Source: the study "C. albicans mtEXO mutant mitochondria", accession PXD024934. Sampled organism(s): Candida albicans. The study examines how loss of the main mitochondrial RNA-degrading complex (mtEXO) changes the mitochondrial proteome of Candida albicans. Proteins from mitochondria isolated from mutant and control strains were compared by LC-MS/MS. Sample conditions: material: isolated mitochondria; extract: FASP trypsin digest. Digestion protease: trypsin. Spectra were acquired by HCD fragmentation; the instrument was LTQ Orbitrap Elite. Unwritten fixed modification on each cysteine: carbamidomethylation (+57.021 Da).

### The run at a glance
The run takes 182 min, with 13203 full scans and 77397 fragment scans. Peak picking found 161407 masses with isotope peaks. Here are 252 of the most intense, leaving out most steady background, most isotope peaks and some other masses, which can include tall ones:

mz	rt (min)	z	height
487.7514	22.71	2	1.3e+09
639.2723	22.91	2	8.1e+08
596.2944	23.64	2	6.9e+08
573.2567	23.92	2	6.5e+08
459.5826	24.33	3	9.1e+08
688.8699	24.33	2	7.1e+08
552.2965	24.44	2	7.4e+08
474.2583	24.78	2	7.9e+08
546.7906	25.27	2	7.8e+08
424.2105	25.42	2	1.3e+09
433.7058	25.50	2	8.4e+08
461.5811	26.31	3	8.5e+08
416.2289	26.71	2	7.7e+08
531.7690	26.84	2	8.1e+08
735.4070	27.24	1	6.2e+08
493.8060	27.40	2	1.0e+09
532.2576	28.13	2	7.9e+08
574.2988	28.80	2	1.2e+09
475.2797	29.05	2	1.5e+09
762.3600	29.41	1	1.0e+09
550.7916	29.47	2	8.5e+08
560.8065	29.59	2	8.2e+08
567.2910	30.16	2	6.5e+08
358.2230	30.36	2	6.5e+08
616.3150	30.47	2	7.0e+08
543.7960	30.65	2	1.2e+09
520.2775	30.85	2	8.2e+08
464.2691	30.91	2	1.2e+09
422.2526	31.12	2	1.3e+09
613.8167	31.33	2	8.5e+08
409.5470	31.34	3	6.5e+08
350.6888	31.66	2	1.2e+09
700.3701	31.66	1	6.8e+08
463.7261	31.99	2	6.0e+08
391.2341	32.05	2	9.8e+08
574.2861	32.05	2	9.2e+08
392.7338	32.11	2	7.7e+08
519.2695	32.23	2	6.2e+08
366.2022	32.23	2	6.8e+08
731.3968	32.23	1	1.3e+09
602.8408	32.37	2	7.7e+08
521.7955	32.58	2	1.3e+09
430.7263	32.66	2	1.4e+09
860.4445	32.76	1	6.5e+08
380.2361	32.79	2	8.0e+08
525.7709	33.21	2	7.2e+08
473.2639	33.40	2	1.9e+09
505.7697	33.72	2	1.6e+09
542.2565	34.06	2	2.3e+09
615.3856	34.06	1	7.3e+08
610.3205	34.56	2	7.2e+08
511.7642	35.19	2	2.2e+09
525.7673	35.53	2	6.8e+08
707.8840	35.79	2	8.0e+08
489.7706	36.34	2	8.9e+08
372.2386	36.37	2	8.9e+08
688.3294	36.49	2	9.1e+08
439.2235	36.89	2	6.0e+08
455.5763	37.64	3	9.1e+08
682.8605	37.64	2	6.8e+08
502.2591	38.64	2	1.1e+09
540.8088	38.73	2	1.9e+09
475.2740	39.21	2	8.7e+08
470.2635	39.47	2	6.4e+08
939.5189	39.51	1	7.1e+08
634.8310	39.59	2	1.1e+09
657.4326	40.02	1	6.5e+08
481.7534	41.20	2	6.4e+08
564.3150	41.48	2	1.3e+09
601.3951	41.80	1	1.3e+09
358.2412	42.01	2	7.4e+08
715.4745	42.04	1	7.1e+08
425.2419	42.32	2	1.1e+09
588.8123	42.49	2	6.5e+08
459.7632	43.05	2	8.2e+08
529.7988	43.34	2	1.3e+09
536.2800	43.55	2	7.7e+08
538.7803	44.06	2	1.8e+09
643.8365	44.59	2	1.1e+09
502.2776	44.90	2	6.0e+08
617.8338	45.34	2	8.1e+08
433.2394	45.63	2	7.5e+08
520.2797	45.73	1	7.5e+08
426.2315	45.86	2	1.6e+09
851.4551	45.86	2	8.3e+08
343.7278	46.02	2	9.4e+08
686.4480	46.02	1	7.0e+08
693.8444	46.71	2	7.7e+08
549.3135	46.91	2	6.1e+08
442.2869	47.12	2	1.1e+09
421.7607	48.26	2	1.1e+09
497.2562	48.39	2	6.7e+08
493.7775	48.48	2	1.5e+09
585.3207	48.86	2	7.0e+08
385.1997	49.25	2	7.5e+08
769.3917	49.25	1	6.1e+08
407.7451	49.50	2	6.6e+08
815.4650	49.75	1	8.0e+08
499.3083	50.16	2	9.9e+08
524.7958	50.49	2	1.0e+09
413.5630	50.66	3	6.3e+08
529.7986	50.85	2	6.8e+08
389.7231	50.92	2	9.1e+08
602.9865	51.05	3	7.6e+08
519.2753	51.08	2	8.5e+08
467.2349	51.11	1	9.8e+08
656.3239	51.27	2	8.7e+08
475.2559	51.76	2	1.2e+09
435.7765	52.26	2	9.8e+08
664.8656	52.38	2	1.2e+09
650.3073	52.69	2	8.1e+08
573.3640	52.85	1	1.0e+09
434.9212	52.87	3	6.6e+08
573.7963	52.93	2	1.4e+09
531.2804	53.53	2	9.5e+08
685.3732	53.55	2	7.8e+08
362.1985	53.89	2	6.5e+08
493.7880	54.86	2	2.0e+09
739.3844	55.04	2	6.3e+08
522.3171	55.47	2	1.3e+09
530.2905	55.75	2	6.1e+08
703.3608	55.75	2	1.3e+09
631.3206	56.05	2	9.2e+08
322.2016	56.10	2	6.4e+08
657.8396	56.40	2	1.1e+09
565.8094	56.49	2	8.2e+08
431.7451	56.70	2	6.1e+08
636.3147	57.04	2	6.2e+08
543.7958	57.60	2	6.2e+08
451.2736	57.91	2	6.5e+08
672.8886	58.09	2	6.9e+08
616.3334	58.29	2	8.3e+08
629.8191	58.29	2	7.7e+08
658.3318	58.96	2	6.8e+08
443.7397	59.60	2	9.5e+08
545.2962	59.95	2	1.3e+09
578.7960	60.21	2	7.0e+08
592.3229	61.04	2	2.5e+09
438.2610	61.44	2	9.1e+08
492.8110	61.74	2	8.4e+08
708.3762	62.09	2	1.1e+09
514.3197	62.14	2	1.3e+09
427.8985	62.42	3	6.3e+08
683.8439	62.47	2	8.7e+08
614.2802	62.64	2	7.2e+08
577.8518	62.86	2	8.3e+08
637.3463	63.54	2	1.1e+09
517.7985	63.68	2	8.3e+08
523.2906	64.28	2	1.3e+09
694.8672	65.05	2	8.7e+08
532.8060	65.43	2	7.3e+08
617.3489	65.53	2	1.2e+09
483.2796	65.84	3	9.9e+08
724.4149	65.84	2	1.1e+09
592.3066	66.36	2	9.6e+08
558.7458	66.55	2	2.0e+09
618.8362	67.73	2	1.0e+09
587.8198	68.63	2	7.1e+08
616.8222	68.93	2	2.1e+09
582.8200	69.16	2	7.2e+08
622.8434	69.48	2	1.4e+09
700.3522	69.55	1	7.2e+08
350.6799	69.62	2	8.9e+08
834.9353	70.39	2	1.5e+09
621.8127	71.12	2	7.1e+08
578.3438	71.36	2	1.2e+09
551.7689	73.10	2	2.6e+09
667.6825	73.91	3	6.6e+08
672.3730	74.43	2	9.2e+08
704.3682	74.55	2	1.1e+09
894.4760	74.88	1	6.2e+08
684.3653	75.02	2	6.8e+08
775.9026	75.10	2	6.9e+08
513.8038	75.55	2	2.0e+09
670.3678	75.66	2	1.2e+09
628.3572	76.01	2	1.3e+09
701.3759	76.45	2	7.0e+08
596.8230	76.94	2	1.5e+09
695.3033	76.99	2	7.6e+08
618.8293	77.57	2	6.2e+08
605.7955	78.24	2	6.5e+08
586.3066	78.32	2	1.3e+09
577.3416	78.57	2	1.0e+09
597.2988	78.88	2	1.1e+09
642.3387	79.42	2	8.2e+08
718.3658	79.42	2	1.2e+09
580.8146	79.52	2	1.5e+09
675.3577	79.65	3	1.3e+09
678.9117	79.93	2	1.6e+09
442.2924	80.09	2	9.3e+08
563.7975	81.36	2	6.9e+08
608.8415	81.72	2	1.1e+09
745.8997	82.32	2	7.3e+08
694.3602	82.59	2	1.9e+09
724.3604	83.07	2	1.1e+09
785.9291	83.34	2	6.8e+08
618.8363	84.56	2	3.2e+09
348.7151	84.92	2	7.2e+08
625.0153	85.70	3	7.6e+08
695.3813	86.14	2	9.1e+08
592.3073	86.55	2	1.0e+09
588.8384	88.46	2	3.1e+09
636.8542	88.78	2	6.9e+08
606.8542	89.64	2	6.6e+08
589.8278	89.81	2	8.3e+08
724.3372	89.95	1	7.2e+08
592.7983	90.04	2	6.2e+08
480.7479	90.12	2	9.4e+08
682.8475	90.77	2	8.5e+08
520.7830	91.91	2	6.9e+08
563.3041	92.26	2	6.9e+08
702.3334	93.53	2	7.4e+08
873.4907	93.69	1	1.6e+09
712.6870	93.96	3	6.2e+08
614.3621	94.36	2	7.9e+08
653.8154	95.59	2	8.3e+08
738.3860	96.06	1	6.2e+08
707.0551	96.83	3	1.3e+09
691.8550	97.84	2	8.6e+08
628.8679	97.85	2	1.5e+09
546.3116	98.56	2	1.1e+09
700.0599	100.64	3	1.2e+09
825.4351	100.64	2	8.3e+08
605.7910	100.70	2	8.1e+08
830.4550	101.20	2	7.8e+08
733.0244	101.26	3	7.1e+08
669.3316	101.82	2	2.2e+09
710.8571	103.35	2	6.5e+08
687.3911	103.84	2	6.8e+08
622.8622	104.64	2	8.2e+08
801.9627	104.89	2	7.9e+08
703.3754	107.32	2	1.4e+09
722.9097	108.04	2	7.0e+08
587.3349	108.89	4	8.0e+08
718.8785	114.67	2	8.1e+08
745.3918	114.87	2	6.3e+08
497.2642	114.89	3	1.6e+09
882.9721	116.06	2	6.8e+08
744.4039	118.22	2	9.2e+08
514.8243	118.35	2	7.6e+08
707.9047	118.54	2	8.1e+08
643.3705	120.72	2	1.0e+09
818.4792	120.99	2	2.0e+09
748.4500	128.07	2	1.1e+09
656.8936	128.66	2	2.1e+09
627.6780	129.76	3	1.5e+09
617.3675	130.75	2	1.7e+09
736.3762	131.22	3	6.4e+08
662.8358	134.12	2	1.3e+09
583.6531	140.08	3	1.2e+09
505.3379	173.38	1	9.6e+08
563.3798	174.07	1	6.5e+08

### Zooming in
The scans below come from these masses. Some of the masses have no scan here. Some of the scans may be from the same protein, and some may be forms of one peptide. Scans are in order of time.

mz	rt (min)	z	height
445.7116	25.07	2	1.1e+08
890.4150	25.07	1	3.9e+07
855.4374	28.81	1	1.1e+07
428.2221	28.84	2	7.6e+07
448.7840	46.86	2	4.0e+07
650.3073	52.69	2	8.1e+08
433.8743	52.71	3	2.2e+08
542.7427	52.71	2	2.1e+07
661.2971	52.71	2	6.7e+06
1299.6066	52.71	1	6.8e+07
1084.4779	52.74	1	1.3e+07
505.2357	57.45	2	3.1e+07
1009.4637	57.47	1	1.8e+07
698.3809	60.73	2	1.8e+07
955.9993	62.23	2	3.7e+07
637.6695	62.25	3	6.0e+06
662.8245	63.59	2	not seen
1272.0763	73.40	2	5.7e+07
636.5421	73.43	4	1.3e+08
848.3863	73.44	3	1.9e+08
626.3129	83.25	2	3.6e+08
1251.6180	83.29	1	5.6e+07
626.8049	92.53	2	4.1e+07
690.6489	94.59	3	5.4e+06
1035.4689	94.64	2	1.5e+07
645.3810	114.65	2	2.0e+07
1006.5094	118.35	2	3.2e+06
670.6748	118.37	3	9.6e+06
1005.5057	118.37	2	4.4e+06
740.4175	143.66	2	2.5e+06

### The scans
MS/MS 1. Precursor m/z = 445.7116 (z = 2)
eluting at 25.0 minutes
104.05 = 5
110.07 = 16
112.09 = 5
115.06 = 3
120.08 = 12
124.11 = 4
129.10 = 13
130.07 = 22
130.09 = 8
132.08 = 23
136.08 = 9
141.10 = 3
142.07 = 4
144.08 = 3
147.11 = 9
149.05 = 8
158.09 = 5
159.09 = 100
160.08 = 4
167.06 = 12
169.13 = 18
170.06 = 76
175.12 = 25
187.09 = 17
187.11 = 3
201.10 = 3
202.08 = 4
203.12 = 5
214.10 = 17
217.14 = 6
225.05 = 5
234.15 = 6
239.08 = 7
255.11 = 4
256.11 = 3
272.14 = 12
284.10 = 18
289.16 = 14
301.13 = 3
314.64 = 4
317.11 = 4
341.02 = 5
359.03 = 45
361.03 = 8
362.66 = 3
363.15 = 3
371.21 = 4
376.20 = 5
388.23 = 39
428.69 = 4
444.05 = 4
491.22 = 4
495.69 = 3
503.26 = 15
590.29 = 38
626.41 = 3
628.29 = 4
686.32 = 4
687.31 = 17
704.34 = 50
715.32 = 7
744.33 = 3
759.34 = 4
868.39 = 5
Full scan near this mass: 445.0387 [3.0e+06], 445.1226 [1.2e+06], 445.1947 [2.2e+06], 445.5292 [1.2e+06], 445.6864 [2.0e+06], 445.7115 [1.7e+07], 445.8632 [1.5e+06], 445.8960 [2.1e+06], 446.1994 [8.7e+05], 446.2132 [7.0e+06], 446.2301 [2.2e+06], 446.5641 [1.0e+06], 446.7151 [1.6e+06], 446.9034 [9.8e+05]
Peptide call: WNSDVNR, probability 0.99
Identified fragments: immonium R-17 = 112.09 | y1-17 = 158.09 | immonium W = 159.09 | y1 = 175.12 | internal NS = 202.08 | y2-17 = 272.14 | b2-17 = 284.10 | y2 = 289.16 | b2 = 301.13 | internal NSD = 317.11 | y3-17 = 371.21 | y3 = 388.23 | y4 = 503.26 | y5 = 590.29 | y6-18 = 686.32 | y6-17 = 687.31 | y6 = 704.34

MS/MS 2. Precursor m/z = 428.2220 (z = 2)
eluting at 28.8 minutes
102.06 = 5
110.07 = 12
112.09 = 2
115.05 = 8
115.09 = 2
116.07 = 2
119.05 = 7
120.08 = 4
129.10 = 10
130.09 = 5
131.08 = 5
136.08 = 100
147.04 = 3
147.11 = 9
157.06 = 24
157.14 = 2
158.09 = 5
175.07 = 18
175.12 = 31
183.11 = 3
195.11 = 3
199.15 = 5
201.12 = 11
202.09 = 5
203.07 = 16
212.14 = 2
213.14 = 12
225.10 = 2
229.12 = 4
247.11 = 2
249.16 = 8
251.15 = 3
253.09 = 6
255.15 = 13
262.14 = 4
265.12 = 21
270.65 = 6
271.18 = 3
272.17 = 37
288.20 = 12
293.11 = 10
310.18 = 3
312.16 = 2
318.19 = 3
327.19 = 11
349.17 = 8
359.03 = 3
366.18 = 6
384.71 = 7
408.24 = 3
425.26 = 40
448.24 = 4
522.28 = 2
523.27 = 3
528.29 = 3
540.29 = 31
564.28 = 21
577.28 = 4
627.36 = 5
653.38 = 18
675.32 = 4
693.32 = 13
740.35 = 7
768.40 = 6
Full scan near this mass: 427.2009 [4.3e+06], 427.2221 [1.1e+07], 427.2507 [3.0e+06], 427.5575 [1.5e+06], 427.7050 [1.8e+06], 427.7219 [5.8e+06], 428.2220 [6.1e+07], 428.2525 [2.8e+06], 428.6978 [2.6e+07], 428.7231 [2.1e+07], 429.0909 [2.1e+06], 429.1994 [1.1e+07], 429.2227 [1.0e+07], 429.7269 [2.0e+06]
Peptide call: SDLDHLR, probability 0.99
Identified fragments: immonium H = 110.07 | immonium R-17 = 112.09 | y1-17 = 158.09 | a2 = 175.07 | y1 = 175.12 | b2 = 203.07 | y4^2 = 270.65 | y2-17 = 271.18 | y2 = 288.20 | y5-18^2 = 318.19 | y5^2 = 327.19 | internal LDH = 366.18 | y6^2 = 384.71 | y3-17 = 408.24 | y3 = 425.26 | y4-18 = 522.28 | y4-17 = 523.27 | y4 = 540.29 | y5 = 653.38 | y6 = 768.40
Likely interfering peptide: IYEVSDK, charge 2, m/z 427.22; its peaks: y1 = 147.11 | y2 = 262.14 | y3 = 349.17 | y4 = 448.24 | y5 = 577.28 | y6 = 740.35

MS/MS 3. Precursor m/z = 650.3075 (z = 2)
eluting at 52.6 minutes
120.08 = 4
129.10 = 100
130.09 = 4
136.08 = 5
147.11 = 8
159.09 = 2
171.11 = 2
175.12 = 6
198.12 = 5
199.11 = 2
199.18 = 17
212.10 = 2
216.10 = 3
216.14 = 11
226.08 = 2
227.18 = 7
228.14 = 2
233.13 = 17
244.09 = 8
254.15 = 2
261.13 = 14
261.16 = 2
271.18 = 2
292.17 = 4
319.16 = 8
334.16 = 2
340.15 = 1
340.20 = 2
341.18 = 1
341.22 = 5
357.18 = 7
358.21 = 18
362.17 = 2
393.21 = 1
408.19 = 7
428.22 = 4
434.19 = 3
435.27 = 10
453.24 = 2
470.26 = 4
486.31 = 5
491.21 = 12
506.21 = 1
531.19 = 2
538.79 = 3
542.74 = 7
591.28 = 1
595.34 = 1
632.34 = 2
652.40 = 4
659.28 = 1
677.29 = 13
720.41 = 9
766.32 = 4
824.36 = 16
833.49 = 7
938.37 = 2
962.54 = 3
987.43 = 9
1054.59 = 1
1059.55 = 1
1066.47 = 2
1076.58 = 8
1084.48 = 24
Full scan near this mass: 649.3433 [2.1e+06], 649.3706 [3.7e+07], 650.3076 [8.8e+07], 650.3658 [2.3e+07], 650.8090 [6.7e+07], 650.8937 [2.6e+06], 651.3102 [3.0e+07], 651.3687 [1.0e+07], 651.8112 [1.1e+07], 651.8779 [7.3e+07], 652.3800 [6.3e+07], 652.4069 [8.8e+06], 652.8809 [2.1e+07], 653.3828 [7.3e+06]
Peptide call: SKPYFWGDGDK, probability 0.99
Identified fragments: immonium F = 120.08 | y1-18 = 129.10 | y1-17 = 130.09 | immonium Y = 136.08 | y1 = 147.11 | immonium W = 159.09 | b2-18 = 198.12 | b2-17 = 199.11 | b2 = 216.14 | y3 = 319.16 | internal PYF = 408.19 | y4 = 434.19 | y5 = 491.21 | internal FWGD = 506.21 | y9^2 = 542.74 | y6-18 = 659.28 | y6 = 677.29 | internal PYFWGD = 766.32 | y7 = 824.36 | y8 = 987.43 | y9-18 = 1066.47 | y9 = 1084.48

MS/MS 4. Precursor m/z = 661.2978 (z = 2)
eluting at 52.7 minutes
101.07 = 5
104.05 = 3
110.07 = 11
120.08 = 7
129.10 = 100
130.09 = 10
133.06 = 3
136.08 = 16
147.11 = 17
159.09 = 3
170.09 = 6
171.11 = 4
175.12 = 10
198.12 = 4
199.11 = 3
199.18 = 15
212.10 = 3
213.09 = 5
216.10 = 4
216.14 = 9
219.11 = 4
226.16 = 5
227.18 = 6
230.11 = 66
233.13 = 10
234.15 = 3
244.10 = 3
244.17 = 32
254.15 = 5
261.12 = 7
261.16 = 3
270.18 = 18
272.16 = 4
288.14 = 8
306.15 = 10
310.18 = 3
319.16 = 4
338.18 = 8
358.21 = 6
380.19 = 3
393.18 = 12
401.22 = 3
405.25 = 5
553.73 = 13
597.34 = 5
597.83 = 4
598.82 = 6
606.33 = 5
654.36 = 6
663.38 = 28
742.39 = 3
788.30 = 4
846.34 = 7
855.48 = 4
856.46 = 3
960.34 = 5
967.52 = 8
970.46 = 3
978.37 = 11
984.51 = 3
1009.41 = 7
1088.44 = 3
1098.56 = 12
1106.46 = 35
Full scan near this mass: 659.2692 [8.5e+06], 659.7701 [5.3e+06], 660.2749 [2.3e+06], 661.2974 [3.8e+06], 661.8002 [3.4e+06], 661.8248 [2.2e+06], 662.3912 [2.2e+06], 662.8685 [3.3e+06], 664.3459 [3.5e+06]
Against scan 3, this peptide measures about 21.98 Da heavier. Recurring here: scan 3's b2, y1 and y3. Moved by the same mass, divided by the ion's charge: scan 3's y7 to 846.34, y8 to 1009.41, y9 to 1106.46, y9^2 to 553.73.
Peptide call: SKPYFWGDGDK + a sodium ion in place of a proton (+21.982 Da) (site open), probability 0.90
Identified fragments: immonium F = 120.08 | y1-18 = 129.10 | y1-17 = 130.09 | immonium Y = 136.08 | y1 = 147.11 | immonium W = 159.09 | b2-18 = 198.12 | b2-17 = 199.11 | b2 = 216.14 | y3 = 319.16 | y9^2 = 553.73 | internal PYFWGD[Cation:Na] = 788.30 | y7 = 846.34 | y8 = 1009.41 | y9-18 = 1088.44 | y9 = 1106.46

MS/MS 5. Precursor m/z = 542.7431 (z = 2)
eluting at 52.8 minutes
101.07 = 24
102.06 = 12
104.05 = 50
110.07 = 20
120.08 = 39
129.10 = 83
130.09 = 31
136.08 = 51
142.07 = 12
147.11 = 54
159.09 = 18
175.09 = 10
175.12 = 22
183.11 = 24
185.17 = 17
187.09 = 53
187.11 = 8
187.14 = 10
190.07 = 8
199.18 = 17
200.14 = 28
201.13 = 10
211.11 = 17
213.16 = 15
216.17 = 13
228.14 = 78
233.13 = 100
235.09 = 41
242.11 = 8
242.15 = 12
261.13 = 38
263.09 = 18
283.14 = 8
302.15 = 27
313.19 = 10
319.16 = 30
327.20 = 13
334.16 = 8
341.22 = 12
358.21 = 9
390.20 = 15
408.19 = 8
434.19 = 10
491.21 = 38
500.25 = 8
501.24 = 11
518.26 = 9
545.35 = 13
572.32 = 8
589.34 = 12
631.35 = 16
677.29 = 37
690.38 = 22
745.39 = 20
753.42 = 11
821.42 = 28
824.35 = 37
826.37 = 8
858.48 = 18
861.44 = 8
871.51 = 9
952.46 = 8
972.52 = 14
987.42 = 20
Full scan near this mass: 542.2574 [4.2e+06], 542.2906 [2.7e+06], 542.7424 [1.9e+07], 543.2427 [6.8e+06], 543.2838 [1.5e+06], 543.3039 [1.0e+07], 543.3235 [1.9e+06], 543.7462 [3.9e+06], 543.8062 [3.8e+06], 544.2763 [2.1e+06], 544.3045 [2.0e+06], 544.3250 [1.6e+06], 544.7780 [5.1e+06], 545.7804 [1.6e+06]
Against scan 3, the neutral mass is about 215.13 Da lighter. Shared peaks include scan 3's y1, y3, y4, y5, y6 and y8.
Peptide call: PYFWGDGDK, probability 0.99
Identified fragments: immonium F = 120.08 | y1-18 = 129.10 | y1-17 = 130.09 | immonium Y = 136.08 | y1 = 147.11 | immonium W = 159.09 | a2 = 233.13 | b2 = 261.13 | y3 = 319.16 | b3 = 408.19 | y4 = 434.19 | y5 = 491.21 | y6 = 677.29 | y8 = 987.42

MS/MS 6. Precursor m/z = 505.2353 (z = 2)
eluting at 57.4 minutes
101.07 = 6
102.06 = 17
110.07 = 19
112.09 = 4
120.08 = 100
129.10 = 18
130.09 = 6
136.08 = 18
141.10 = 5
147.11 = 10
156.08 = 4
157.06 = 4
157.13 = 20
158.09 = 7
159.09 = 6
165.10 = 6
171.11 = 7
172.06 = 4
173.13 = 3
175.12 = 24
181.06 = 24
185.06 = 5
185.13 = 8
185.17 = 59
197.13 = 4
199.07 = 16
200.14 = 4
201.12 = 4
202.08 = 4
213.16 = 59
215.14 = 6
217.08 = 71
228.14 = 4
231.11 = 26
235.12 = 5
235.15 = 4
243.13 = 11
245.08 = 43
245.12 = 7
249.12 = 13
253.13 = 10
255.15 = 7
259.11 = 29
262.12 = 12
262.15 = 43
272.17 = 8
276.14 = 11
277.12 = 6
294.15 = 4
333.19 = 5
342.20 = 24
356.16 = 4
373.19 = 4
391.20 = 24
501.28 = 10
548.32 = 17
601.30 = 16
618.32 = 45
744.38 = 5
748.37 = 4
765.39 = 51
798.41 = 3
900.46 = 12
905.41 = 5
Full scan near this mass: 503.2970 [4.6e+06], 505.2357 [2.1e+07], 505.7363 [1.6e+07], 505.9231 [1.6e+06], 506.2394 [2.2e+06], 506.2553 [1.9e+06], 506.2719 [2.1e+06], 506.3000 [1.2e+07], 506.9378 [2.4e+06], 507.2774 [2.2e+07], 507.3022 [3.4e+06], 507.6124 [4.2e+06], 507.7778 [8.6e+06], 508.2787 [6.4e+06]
Peptide call: DEFNLESR, probability 0.99
Identified fragments: immonium E = 102.06 | immonium R-17 = 112.09 | immonium F = 120.08 | y1-17 = 158.09 | y1 = 175.12 | internal NL-28 = 200.14 | internal LE-28 = 215.14 | a2 = 217.08 | internal NL = 228.14 | internal LE = 243.13 | b2 = 245.08 | y2-17 = 245.12 | internal EF-28 = 249.12 | internal EF-18 = 259.11 | internal FN = 262.12 | y2 = 262.15 | internal EF = 277.12 | y3 = 391.20 | y5-17 = 601.30 | y5 = 618.32 | y6-17 = 748.37 | y6 = 765.39

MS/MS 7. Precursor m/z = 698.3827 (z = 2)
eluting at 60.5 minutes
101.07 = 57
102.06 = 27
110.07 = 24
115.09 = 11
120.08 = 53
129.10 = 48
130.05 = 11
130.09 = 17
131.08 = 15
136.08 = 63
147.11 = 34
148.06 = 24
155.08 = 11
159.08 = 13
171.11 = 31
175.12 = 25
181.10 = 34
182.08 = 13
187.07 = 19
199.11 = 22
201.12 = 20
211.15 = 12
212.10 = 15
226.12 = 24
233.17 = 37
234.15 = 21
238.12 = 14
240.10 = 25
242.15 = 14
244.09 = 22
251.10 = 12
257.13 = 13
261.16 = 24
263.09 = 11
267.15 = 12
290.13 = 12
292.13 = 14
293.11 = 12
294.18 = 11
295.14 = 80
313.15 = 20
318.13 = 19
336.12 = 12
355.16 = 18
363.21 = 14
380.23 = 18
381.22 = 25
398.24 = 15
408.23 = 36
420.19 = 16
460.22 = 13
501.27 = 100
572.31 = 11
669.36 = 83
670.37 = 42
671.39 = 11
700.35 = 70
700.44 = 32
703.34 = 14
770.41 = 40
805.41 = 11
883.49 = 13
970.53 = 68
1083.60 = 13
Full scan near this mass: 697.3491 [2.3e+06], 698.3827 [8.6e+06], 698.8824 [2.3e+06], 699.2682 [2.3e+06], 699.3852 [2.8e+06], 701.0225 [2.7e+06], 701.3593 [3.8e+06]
Peptide call: GGPTISLTPAPQEK, probability 0.99
Identified fragments: immonium Q = 101.07 | immonium E = 102.06 | y1-18 = 129.10 | y1-17 = 130.09 | y1 = 147.11 | b3 = 212.10 | b4-18 = 295.14 | b4 = 313.15 | internal PQE = 355.16 | b5-18 = 408.23 | y4 = 501.27 | y5 = 572.31 | y6 = 669.36 | y7 = 770.41 | y8 = 883.49 | y9 = 970.53 | y10 = 1083.60

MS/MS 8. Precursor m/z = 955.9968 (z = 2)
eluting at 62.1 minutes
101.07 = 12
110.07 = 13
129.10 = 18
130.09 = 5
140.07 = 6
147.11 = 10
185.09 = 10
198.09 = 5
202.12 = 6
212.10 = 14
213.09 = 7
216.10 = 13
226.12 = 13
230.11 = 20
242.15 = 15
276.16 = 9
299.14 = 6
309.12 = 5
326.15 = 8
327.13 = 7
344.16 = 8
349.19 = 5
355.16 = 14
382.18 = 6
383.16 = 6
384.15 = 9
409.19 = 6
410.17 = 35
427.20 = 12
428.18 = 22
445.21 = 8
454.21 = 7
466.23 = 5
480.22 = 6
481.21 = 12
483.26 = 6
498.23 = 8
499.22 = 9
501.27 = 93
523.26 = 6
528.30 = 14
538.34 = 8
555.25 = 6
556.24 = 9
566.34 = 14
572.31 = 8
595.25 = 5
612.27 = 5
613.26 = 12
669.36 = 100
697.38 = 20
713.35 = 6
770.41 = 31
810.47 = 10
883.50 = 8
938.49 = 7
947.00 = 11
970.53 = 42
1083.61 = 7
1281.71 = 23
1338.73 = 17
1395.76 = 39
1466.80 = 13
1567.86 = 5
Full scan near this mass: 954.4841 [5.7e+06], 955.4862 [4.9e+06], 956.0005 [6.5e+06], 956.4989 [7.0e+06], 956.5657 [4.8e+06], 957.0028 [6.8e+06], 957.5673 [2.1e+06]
Against scan 7, this peptide measures about 515.23 Da heavier. The peaks in common include that scan's y1, y4, y5, y6, y7, y8, y9 and y10.
Peptide call: QTNTAGGPTISLTPAPQEK, probability 0.99
Identified fragments: a1 = 101.07 | y1-18 = 129.10 | y1-17 = 130.09 | y1 = 147.11 | internal TN-18 = 198.09 | a2 = 202.12 | b2-18 = 212.10 | b2-17 = 213.09 | internal TN = 216.10 | internal PQ = 226.12 | b2 = 230.11 | y2 = 276.16 | b3-18 = 326.15 | b3-17 = 327.13 | b3 = 344.16 | internal PQE = 355.16 | b4-18 = 427.20 | b4-17 = 428.18 | b4 = 445.21 | y4-18 = 483.26 | b5-18 = 498.23 | b5-17 = 499.22 | y4 = 501.27 | internal PAPQE = 523.26 | b6-18 = 555.25 | b6-17 = 556.24 | y5 = 572.31 | b7-18 = 612.27 | b7-17 = 613.26 | y6 = 669.36 | y7 = 770.41 | y8 = 883.50 | p-18^2 = 947.00 | y9 = 970.53 | y10 = 1083.61 | y12 = 1281.71 | y13 = 1338.73 | y14 = 1395.76 | y15 = 1466.80

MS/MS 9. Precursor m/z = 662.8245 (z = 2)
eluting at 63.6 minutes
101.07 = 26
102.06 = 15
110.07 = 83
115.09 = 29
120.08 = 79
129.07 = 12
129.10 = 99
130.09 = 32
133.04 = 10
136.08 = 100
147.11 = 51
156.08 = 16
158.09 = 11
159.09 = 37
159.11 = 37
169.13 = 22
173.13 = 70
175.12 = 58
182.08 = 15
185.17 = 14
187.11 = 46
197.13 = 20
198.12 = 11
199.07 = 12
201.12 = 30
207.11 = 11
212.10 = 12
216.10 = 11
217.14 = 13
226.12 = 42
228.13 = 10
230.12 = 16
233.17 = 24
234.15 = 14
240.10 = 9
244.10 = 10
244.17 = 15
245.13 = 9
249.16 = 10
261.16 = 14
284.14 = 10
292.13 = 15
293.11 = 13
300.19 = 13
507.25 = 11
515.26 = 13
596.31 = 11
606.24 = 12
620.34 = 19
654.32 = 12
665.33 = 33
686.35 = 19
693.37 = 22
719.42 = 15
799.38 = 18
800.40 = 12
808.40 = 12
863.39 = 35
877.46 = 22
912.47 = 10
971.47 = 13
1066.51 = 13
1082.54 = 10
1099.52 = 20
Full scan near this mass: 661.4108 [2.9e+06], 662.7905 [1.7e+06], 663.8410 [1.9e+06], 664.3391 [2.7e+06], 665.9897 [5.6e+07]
Peptide call: PQQYDYQNIR, probability 0.75 or something else, probability 0.25
Identified fragments: immonium Q = 101.07 | immonium Y = 136.08 | y1-17 = 158.09 | y1 = 175.12 | a2 = 198.12 | b2 = 226.12 | p-17^2 = 654.32 | y5 = 693.37 | y6 = 808.40 | y7 = 971.47 | y8 = 1099.52

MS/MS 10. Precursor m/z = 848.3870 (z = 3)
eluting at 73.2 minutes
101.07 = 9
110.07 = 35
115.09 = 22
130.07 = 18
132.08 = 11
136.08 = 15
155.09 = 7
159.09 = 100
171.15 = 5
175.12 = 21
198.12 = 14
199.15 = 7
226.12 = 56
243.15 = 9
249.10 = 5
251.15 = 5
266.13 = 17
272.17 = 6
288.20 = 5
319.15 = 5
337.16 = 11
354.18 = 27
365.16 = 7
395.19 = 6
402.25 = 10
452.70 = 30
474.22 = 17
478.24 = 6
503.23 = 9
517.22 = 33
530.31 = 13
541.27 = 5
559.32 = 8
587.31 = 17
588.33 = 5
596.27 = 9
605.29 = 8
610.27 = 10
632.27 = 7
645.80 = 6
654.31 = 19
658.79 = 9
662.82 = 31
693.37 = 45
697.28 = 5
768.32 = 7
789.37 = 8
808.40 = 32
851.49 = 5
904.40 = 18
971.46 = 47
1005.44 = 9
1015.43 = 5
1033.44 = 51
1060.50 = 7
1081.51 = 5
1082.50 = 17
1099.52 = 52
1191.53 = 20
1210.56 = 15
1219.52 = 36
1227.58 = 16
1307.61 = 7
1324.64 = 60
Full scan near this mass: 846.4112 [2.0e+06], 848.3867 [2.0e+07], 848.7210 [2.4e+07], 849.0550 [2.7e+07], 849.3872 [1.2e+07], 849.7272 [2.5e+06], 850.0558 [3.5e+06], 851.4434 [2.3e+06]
Peptide call: HQAHLSDDEWPQQYDYQNIR, probability 0.99
Identified fragments: immonium Q = 101.07 | immonium H = 110.07 | immonium Y = 136.08 | immonium W = 159.09 | y1 = 175.12 | internal PQ-28 = 198.12 | internal PQ = 226.12 | b2-17 = 249.10 | internal HL = 251.15 | b2 = 266.13 | y2 = 288.20 | b3-18 = 319.15 | b3 = 337.16 | internal PQQ = 354.18 | b7^2 = 395.19 | y3 = 402.25 | b8^2 = 452.70 | b4 = 474.22 | b9^2 = 517.22 | y4 = 530.31 | a5 = 559.32 | b5 = 587.31 | y9-18^2 = 605.29 | b10^2 = 610.27 | internal PQQYD = 632.27 | y10-17^2 = 654.31 | b11^2 = 658.79 | y10^2 = 662.82 | y5 = 693.37 | b7 = 789.37 | y6 = 808.40 | b8 = 904.40 | y7 = 971.46 | a9 = 1005.44 | b9-18 = 1015.43 | b9 = 1033.44 | y8-18 = 1081.51 | y8-17 = 1082.50 | y8 = 1099.52 | a10 = 1191.53 | y9-17 = 1210.56 | b10 = 1219.52 | y9 = 1227.58 | y10-17 = 1307.61 | y10 = 1324.64

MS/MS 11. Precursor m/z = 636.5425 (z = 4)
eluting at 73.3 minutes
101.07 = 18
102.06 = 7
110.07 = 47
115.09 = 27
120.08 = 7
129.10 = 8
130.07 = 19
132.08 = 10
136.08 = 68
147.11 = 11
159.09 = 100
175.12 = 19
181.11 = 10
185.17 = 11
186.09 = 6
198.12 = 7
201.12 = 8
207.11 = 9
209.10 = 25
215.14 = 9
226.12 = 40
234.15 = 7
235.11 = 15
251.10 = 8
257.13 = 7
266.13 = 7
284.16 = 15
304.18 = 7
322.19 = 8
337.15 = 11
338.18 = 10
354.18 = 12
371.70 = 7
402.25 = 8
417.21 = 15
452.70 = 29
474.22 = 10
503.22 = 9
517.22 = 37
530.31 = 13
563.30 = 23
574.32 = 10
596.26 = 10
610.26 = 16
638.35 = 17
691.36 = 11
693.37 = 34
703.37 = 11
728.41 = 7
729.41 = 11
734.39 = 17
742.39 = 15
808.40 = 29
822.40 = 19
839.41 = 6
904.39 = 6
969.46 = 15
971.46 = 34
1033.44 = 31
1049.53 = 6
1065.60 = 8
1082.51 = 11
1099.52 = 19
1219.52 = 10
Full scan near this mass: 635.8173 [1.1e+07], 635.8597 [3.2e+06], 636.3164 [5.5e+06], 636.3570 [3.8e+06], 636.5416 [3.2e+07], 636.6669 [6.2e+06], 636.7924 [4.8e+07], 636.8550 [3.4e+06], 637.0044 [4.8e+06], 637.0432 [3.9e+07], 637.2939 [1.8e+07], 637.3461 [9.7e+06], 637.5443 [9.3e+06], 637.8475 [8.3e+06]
Same neutral mass as scan 10, at another charge and at about the same time. Shared peaks include scan 10's b10^2, y1, y3, y4, y5, y6, y7 and y8.
Peptide call: HQAHLSDDEWPQQYDYQNIR, probability 0.99
Identified fragments: immonium Q = 101.07 | immonium E = 102.06 | immonium H = 110.07 | immonium Y = 136.08 | immonium W = 159.09 | y1 = 175.12 | internal AH-28 = 181.11 | internal PQ-28 = 198.12 | internal LS = 201.12 | internal AH = 209.10 | internal PQ = 226.12 | internal QQ = 257.13 | b2 = 266.13 | internal AHL = 322.19 | internal HLS = 338.18 | internal PQQ = 354.18 | y3 = 402.25 | b8^2 = 452.70 | b4 = 474.22 | b9^2 = 517.22 | y4 = 530.31 | b10^2 = 610.26 | y5 = 693.37 | y6 = 808.40 | b8 = 904.39 | y7 = 971.46 | b9 = 1033.44 | y8 = 1099.52 | b10 = 1219.52

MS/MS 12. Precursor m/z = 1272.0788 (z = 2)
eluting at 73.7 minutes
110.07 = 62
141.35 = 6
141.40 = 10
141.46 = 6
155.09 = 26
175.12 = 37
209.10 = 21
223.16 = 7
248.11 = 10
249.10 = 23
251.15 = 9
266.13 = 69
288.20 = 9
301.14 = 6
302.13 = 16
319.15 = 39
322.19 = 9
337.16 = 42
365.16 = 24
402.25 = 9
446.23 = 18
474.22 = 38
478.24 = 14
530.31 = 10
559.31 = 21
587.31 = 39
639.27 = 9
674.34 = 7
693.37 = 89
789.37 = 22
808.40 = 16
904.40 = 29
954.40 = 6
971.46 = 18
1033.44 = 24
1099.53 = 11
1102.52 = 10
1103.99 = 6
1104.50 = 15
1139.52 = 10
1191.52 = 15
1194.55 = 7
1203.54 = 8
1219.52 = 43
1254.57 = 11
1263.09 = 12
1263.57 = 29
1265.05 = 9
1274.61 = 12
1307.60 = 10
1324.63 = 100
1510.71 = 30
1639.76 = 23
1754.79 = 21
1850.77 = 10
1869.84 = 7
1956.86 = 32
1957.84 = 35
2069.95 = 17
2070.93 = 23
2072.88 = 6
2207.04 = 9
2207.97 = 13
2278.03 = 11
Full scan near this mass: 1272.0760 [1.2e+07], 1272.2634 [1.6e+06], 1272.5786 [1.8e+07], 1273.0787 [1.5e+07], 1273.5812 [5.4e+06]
The same neutral mass as scan 11, in a different charge state and at about the same time. The peaks in common include scan 11's b10, y1, y3, y4, y5, y6, y7 and y8.
Peptide call: HQAHLSDDEWPQQYDYQNIR, probability 0.99
Identified fragments: immonium H = 110.07 | y1 = 175.12 | internal AH = 209.10 | internal HL-28 = 223.16 | b2-18 = 248.11 | b2-17 = 249.10 | internal HL = 251.15 | b2 = 266.13 | y2 = 288.20 | b3-18 = 319.15 | internal AHL = 322.19 | b3 = 337.16 | y3 = 402.25 | a4 = 446.23 | b4 = 474.22 | y4 = 530.31 | a5 = 559.31 | b5 = 587.31 | b6 = 674.34 | y5 = 693.37 | b7 = 789.37 | y6 = 808.40 | b8 = 904.40 | y7 = 971.46 | b9 = 1033.44 | y8 = 1099.53 | y17^2 = 1103.99 | y17^2 13C = 1104.50 | y18^2 = 1139.52 | a10 = 1191.52 | y19-18^2 = 1194.55 | y19^2 = 1203.54 | b10 = 1219.52 | p-17^2 = 1263.57 | y10-17 = 1307.60 | y10 = 1324.63 | y11 = 1510.71 | y12 = 1639.76 | y13 = 1754.79 | b15 = 1850.77 | y15 = 1956.86 | y18 = 2278.03

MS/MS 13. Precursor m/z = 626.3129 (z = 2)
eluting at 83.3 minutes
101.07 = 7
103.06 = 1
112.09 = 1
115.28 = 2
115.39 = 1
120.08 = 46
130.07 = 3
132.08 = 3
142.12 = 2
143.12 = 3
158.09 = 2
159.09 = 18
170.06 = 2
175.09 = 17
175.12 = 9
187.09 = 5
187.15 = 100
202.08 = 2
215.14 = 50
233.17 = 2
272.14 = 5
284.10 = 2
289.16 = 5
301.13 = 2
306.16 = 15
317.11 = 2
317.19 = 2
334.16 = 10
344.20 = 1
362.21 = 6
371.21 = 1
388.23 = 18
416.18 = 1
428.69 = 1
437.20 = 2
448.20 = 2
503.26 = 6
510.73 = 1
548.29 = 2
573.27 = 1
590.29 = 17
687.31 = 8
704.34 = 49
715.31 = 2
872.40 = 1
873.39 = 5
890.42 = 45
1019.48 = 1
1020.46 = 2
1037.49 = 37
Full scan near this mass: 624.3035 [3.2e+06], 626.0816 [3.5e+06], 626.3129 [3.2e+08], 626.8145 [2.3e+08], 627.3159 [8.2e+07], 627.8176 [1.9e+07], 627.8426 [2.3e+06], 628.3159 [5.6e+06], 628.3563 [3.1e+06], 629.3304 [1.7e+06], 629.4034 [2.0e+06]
Compared with scan 1, this peptide measures about 361.20 Da heavier. The peaks in common include scan 1's y1, y2, y3, y4, y5 and y6.
Peptide call: TLFWNSDVNR, probability 0.99
Identified fragments: immonium R-17 = 112.09 | immonium F = 120.08 | y1-17 = 158.09 | immonium W = 159.09 | y1 = 175.12 | a2 = 187.15 | internal NS = 202.08 | b2 = 215.14 | y2-17 = 272.14 | y2 = 289.16 | internal WN = 301.13 | internal FW-28 = 306.16 | internal NSD = 317.11 | internal FW = 334.16 | b3-18 = 344.20 | b3 = 362.21 | y3-17 = 371.21 | y3 = 388.23 | internal NSDV = 416.18 | y7-17^2 = 437.20 | internal FWN = 448.20 | y4 = 503.26 | y8-17^2 = 510.73 | b4 = 548.29 | y5-17 = 573.27 | y5 = 590.29 | y6-17 = 687.31 | y6 = 704.34 | y7-18 = 872.40 | y7-17 = 873.39 | y7 = 890.42 | y8-18 = 1019.48 | y8-17 = 1020.46 | y8 = 1037.49

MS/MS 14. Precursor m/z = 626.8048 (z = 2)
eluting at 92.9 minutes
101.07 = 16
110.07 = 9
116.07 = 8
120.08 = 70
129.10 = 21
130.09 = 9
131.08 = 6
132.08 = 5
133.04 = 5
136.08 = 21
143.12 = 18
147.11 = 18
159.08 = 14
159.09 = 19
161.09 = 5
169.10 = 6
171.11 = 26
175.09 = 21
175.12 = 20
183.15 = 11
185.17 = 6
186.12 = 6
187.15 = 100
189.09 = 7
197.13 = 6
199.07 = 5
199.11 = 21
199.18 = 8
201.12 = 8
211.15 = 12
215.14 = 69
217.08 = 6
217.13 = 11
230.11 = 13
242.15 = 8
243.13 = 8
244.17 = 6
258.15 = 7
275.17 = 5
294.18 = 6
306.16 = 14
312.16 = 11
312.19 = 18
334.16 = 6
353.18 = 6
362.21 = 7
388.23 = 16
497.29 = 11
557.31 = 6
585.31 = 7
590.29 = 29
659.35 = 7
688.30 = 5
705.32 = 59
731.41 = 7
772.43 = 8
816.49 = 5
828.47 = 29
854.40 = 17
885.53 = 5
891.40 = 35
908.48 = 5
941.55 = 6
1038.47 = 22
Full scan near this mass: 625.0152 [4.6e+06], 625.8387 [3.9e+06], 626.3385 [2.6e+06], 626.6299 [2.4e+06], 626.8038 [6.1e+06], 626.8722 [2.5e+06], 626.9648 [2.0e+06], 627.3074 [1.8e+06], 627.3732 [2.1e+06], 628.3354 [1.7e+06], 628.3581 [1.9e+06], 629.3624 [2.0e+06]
Against scan 13, this peptide measures about 0.98 Da heavier. Recurring here: scan 13's b2, b3, y1, y3 and y5. Moved by the same mass: that scan's y6 to 705.32, y7 to 891.40, y8 to 1038.47.
Peptide call: TLFWN[Deamidated]SDVNR, probability 0.98
Identified fragments: immonium F = 120.08 | immonium W = 159.09 | y1 = 175.12 | a2 = 187.15 | b2-18 = 197.13 | b2 = 215.14 | internal FW-28 = 306.16 | internal FW = 334.16 | b3 = 362.21 | y3 = 388.23 | y5 = 590.29 | y6-17 = 688.30 | y6 = 705.32 | y7 = 891.40 | y8 = 1038.47

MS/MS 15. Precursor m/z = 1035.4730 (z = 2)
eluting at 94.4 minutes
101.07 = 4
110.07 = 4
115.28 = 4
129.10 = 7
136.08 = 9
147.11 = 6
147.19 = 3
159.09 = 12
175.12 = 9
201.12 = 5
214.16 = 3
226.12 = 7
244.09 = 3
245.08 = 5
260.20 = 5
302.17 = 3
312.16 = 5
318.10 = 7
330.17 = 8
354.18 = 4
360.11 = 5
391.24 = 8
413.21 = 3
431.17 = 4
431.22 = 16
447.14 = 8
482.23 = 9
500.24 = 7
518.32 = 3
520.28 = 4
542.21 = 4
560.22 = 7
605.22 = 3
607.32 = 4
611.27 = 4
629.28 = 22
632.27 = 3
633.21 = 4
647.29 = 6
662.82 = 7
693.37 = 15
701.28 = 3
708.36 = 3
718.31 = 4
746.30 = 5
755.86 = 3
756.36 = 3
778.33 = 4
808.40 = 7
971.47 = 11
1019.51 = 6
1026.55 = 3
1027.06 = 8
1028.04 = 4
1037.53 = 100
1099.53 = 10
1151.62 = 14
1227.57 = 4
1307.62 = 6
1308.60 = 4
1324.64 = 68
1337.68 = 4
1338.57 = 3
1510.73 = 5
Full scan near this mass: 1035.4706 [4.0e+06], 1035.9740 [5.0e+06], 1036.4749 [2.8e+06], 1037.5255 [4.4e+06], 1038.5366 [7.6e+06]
Against scan 10, the neutral mass is about 473.21 Da lighter. Shared peaks include scan 10's y1, y5, y6, y7, y8, y10 and y10^2. Moved by the same mass: that scan's b9 to 560.22 (b5 here), b10 to 746.30 (b6 here).
Peptide call: LSDDEWPQQYDYQNIR, probability 0.99
Identified fragments: immonium Q = 101.07 | immonium Y = 136.08 | immonium W = 159.09 | y1 = 175.12 | b2 = 201.12 | internal SDD = 318.10 | internal PQQ = 354.18 | internal DDE = 360.11 | internal SDDE = 447.14 | b5-18 = 542.21 | b5 = 560.22 | internal PQQYD = 632.27 | y10^2 = 662.82 | y5 = 693.37 | a6 = 718.31 | b6 = 746.30 | y11^2 = 755.86 | y11^2 13C = 756.36 | y6 = 808.40 | y7 = 971.47 | y8 = 1099.53 | y10-17 = 1307.62 | y10 = 1324.64 | y11 = 1510.73

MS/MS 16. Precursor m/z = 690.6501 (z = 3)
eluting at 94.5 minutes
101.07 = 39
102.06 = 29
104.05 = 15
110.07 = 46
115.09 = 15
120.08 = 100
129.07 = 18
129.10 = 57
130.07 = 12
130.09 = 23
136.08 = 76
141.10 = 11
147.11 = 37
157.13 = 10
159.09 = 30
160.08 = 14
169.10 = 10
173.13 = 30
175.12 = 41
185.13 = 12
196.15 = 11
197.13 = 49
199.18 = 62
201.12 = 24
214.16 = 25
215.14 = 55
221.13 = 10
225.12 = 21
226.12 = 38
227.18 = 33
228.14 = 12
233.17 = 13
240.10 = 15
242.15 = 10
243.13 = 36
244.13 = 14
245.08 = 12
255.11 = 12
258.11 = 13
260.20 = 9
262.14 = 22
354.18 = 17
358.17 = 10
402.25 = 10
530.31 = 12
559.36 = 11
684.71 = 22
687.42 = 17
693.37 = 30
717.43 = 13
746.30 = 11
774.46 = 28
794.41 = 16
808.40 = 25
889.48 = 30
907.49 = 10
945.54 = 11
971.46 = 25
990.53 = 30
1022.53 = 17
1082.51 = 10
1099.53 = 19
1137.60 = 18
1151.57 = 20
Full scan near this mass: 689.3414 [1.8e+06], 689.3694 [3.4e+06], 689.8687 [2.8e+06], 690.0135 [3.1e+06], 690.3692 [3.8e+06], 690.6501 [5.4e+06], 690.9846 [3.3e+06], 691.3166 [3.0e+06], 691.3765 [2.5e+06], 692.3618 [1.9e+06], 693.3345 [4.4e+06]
The same neutral mass as scan 15, in a different charge state and at about the same time. Shared peaks include that scan's b2, b6, y1, y5, y6, y7 and y8.
Peptide call: LSDDEWPQQYDYQNIR, probability 0.99
Identified fragments: immonium Q = 101.07 | immonium E = 102.06 | immonium Y = 136.08 | immonium W = 159.09 | a2 = 173.13 | y1 = 175.12 | b2 = 201.12 | internal PQQ = 354.18 | y3 = 402.25 | y4 = 530.31 | y5 = 693.37 | b6 = 746.30 | y6 = 808.40 | y7 = 971.46 | y8-17 = 1082.51 | y8 = 1099.53

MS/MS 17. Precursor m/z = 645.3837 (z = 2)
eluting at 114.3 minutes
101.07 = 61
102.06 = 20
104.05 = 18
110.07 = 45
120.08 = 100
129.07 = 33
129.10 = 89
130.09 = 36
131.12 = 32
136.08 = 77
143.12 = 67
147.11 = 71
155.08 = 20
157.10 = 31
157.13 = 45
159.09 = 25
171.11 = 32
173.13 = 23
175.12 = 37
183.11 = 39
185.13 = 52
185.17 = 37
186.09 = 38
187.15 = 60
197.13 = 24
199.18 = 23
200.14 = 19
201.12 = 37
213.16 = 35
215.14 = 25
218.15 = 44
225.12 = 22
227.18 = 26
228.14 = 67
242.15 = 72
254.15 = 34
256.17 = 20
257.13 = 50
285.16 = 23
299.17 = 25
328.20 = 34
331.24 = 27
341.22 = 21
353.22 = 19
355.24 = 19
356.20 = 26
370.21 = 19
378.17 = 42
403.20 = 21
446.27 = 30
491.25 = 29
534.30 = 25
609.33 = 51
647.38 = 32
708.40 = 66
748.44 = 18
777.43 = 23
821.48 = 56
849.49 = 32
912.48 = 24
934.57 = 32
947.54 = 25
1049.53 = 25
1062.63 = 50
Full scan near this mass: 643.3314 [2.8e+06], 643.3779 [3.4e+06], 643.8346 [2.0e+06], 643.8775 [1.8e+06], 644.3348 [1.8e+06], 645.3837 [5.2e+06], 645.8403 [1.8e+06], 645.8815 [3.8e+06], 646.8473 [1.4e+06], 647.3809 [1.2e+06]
Peptide call: GAVGALIVYDIAK, probability 0.90
Identified fragments: a2 = 101.07 | b2 = 129.07 | y1-18 = 129.10 | y1-17 = 130.09 | immonium Y = 136.08 | y1 = 147.11 | a3 = 200.14 | y2-17 = 201.12 | y2 = 218.15 | b3 = 228.14 | internal GAL = 242.15 | b4 = 285.16 | internal AVGA = 299.17 | a5 = 328.20 | y3 = 331.24 | internal VGAL = 341.22 | internal GALI = 355.24 | b5 = 356.20 | internal VYD = 378.17 | y4 = 446.27 | internal IVYD = 491.25 | y5 = 609.33 | y6 = 708.40 | y7 = 821.48 | y8 = 934.57 | y10 = 1062.63

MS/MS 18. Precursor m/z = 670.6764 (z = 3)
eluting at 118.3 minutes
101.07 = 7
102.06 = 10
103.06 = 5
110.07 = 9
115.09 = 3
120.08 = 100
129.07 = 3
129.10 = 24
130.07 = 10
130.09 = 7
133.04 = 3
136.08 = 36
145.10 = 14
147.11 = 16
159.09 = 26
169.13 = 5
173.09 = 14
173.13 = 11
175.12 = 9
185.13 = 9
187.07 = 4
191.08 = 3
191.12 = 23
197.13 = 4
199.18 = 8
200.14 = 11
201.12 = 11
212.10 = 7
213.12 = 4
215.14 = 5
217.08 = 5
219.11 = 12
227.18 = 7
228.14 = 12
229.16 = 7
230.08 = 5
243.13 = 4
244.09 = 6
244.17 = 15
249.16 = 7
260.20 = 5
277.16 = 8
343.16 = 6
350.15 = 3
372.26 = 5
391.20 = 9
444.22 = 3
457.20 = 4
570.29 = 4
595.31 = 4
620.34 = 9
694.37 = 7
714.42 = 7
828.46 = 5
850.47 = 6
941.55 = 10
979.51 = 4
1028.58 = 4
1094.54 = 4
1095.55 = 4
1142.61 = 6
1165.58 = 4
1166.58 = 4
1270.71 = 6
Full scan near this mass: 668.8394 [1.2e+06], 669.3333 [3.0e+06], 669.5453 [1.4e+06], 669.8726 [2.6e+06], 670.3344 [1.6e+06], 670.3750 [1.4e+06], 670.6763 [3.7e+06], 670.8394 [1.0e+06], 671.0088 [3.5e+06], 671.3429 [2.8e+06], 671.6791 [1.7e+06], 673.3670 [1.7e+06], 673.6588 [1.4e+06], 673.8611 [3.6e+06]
Peptide call: FAGDYWSEINIDNLKPK, probability 0.90
Identified fragments: internal AG-28 = 101.07 | immonium E = 102.06 | immonium F = 120.08 | internal AG = 129.07 | y1-18 = 129.10 | y1-17 = 130.09 | immonium Y = 136.08 | y1 = 147.11 | immonium W = 159.09 | a2 = 191.12 | internal IN-28 = 200.14 | internal EI-28 = 215.14 | internal SE = 217.08 | b2 = 219.11 | internal IN = 228.14 | internal DN = 230.08 | internal EI = 243.13 | internal AGD = 244.09 | y2 = 244.17 | internal NID = 343.16 | internal YW = 350.15 | y3 = 372.26 | y6 = 714.42 | y8 = 941.55 | y11 = 1270.71
Likely interfering peptide: TAADEGVVSFWR, charge 2, m/z 669.33; its peaks: b2 = 173.09 | y1 = 175.12 | y4 = 595.31 | y5 = 694.37 | y7 = 850.47 | y8 = 979.51 | y9 = 1094.54 | y10 = 1165.58

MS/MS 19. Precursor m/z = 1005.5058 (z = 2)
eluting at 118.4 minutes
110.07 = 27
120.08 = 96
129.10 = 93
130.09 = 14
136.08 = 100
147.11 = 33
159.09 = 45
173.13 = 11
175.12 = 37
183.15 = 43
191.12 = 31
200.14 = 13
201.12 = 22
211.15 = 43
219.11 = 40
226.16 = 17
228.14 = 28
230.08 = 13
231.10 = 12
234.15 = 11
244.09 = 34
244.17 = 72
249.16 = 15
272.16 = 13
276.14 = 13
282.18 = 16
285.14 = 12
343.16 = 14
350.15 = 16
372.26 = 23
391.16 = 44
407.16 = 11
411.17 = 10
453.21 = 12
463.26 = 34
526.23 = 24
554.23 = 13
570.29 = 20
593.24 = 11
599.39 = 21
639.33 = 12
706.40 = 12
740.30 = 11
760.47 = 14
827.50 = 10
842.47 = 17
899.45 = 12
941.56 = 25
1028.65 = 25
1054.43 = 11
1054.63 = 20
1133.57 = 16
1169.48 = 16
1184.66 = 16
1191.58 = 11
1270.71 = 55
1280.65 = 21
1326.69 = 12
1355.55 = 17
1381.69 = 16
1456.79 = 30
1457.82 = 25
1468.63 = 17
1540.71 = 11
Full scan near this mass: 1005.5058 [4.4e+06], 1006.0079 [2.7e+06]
The same neutral mass as scan 18, at another charge and at about the same time. Shared peaks include scan 18's b2, y1, y2, y3 and y11.
Peptide call: FAGDYWSEINIDNLKPK, probability 0.99
Identified fragments: immonium F = 120.08 | y1-18 = 129.10 | y1-17 = 130.09 | immonium Y = 136.08 | y1 = 147.11 | immonium W = 159.09 | a2 = 191.12 | internal IN-28 = 200.14 | b2 = 219.11 | y2-18 = 226.16 | internal IN = 228.14 | internal DN = 230.08 | internal AGD = 244.09 | y2 = 244.17 | b3 = 276.14 | internal NID = 343.16 | internal YW = 350.15 | y3 = 372.26 | b4 = 391.16 | internal AGDY = 407.16 | a5 = 526.23 | b5 = 554.23 | y5 = 599.39 | y7 = 827.50 | y9 = 1054.63 | y11 = 1270.71 | y12 = 1456.79

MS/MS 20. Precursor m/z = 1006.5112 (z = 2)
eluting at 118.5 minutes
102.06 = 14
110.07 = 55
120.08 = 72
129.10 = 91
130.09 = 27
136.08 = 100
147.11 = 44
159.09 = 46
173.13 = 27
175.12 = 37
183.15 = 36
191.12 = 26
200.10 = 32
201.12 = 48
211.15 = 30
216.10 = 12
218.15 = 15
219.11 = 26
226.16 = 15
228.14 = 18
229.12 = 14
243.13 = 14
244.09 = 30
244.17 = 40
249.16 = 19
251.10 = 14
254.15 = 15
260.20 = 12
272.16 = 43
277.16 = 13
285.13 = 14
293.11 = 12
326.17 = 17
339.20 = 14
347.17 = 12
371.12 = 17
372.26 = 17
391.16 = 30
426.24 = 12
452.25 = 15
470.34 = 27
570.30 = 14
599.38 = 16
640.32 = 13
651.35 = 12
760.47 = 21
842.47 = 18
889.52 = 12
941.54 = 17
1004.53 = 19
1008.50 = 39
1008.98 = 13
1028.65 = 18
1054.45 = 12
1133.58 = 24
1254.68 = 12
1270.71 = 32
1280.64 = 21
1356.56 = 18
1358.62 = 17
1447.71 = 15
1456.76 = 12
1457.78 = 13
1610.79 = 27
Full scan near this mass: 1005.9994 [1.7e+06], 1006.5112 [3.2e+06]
Peptide call: FAGDYWSEINIDNLKPK picked at isotope +2, probability 0.99
Identified fragments: immonium E = 102.06 | immonium F = 120.08 | y1-18 = 129.10 | y1-17 = 130.09 | immonium Y = 136.08 | y1 = 147.11 | immonium W = 159.09 | a2 = 191.12 | b2 = 219.11 | y2-18 = 226.16 | internal AGD = 244.09 | y2 = 244.17 | y3 = 372.26 | b4 = 391.16 | y5 = 599.38 | y11 = 1270.71

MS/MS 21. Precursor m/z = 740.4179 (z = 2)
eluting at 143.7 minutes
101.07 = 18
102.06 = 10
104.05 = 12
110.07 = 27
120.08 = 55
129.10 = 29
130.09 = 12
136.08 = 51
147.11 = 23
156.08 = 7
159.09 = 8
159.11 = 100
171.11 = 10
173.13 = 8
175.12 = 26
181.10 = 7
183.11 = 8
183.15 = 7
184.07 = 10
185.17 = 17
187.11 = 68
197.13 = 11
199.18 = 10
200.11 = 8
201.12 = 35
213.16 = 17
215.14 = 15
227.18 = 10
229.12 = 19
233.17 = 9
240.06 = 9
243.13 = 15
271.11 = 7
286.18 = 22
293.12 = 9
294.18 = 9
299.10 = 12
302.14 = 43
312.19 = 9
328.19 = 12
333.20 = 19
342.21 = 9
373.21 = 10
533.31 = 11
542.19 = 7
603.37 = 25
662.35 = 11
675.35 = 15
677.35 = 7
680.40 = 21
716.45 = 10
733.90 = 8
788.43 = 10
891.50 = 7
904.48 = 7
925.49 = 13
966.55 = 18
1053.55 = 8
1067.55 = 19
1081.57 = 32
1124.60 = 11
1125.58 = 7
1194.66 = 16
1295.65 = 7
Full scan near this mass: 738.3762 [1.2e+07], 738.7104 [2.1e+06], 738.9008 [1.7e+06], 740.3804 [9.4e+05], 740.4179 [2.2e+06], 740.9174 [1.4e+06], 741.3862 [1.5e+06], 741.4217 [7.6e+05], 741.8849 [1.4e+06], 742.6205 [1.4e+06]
Peptide call: SVVLDSYLPLAFR, probability 0.99
Identified fragments: immonium F = 120.08 | immonium Y = 136.08 | a2 = 159.11 | y1 = 175.12 | b2 = 187.11 | b3 = 286.18 | internal VLD = 328.19 | y5 = 603.37 | y6 = 716.45 | y8 = 966.55 | y9 = 1081.57 | y10 = 1194.66

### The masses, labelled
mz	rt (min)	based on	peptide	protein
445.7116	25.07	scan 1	WNSDVNR	COX13
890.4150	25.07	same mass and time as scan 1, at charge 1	WNSDVNR	COX13
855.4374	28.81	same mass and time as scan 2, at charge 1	SDLDHLR	YPT31
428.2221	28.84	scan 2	SDLDHLR	YPT31
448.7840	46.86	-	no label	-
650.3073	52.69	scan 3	SKPYFWGDGDK	COX13
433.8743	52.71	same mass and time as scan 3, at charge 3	SKPYFWGDGDK	COX13
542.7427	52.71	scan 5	PYFWGDGDK	COX13
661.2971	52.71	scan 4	SKPYFWGDGDK with a sodium ion in place of a proton (+21.982 Da); the site is not settled	COX13
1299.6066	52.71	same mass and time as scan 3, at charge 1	SKPYFWGDGDK	COX13
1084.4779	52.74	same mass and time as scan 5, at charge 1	PYFWGDGDK	COX13
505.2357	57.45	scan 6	DEFNLESR	YPT31
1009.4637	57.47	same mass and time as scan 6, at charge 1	DEFNLESR	YPT31
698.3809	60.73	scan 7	GGPTISLTPAPQEK	YPT31
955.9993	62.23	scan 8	QTNTAGGPTISLTPAPQEK	YPT31
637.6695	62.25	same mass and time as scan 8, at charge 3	QTNTAGGPTISLTPAPQEK	YPT31
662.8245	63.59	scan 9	PQQYDYQNIR (uncertain)	COX13, if the peptide is right
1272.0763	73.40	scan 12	HQAHLSDDEWPQQYDYQNIR	COX13
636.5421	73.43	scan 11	HQAHLSDDEWPQQYDYQNIR	COX13
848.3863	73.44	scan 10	HQAHLSDDEWPQQYDYQNIR	COX13
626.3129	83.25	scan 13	TLFWNSDVNR	COX13
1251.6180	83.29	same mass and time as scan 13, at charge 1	TLFWNSDVNR	COX13
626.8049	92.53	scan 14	TLFWN[Deamidated]SDVNR	COX13
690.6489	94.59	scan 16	LSDDEWPQQYDYQNIR	COX13
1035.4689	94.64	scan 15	LSDDEWPQQYDYQNIR	COX13
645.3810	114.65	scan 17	GAVGALIVYDIAK	YPT31
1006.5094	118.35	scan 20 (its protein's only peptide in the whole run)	FAGDYWSEINIDNLKPK picked at isotope +2	EF-hand domain-containing protein (A0A1D8PNB9) (rests on one peptide)
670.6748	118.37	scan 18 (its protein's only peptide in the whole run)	FAGDYWSEINIDNLKPK	EF-hand domain-containing protein (A0A1D8PNB9) (rests on one peptide)
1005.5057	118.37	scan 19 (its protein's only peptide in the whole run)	FAGDYWSEINIDNLKPK	EF-hand domain-containing protein (A0A1D8PNB9) (rests on one peptide)
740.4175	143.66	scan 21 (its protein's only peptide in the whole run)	SVVLDSYLPLAFR	Arrestin C-terminal-like domain-containing protein (A0A1D8PQ35) (rests on one peptide)

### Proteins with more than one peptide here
- Scans 1, 3, 4, 5, 10, 11, 12, 13, 14, 15 and 16: 6 peptides of Cytochrome c oxidase subunit (COX13, Q5ALV9). These scans cover residues 89-129 of its 134 residues. Scan 9 may belong here too.
- Scans 2, 6, 7, 8 and 17: 5 peptides of Rab family GTPase (YPT31, A0A1D8PTI2). These scans cover residues 38-45, 87-99, 130-136 and 192-210 of its 222 residues.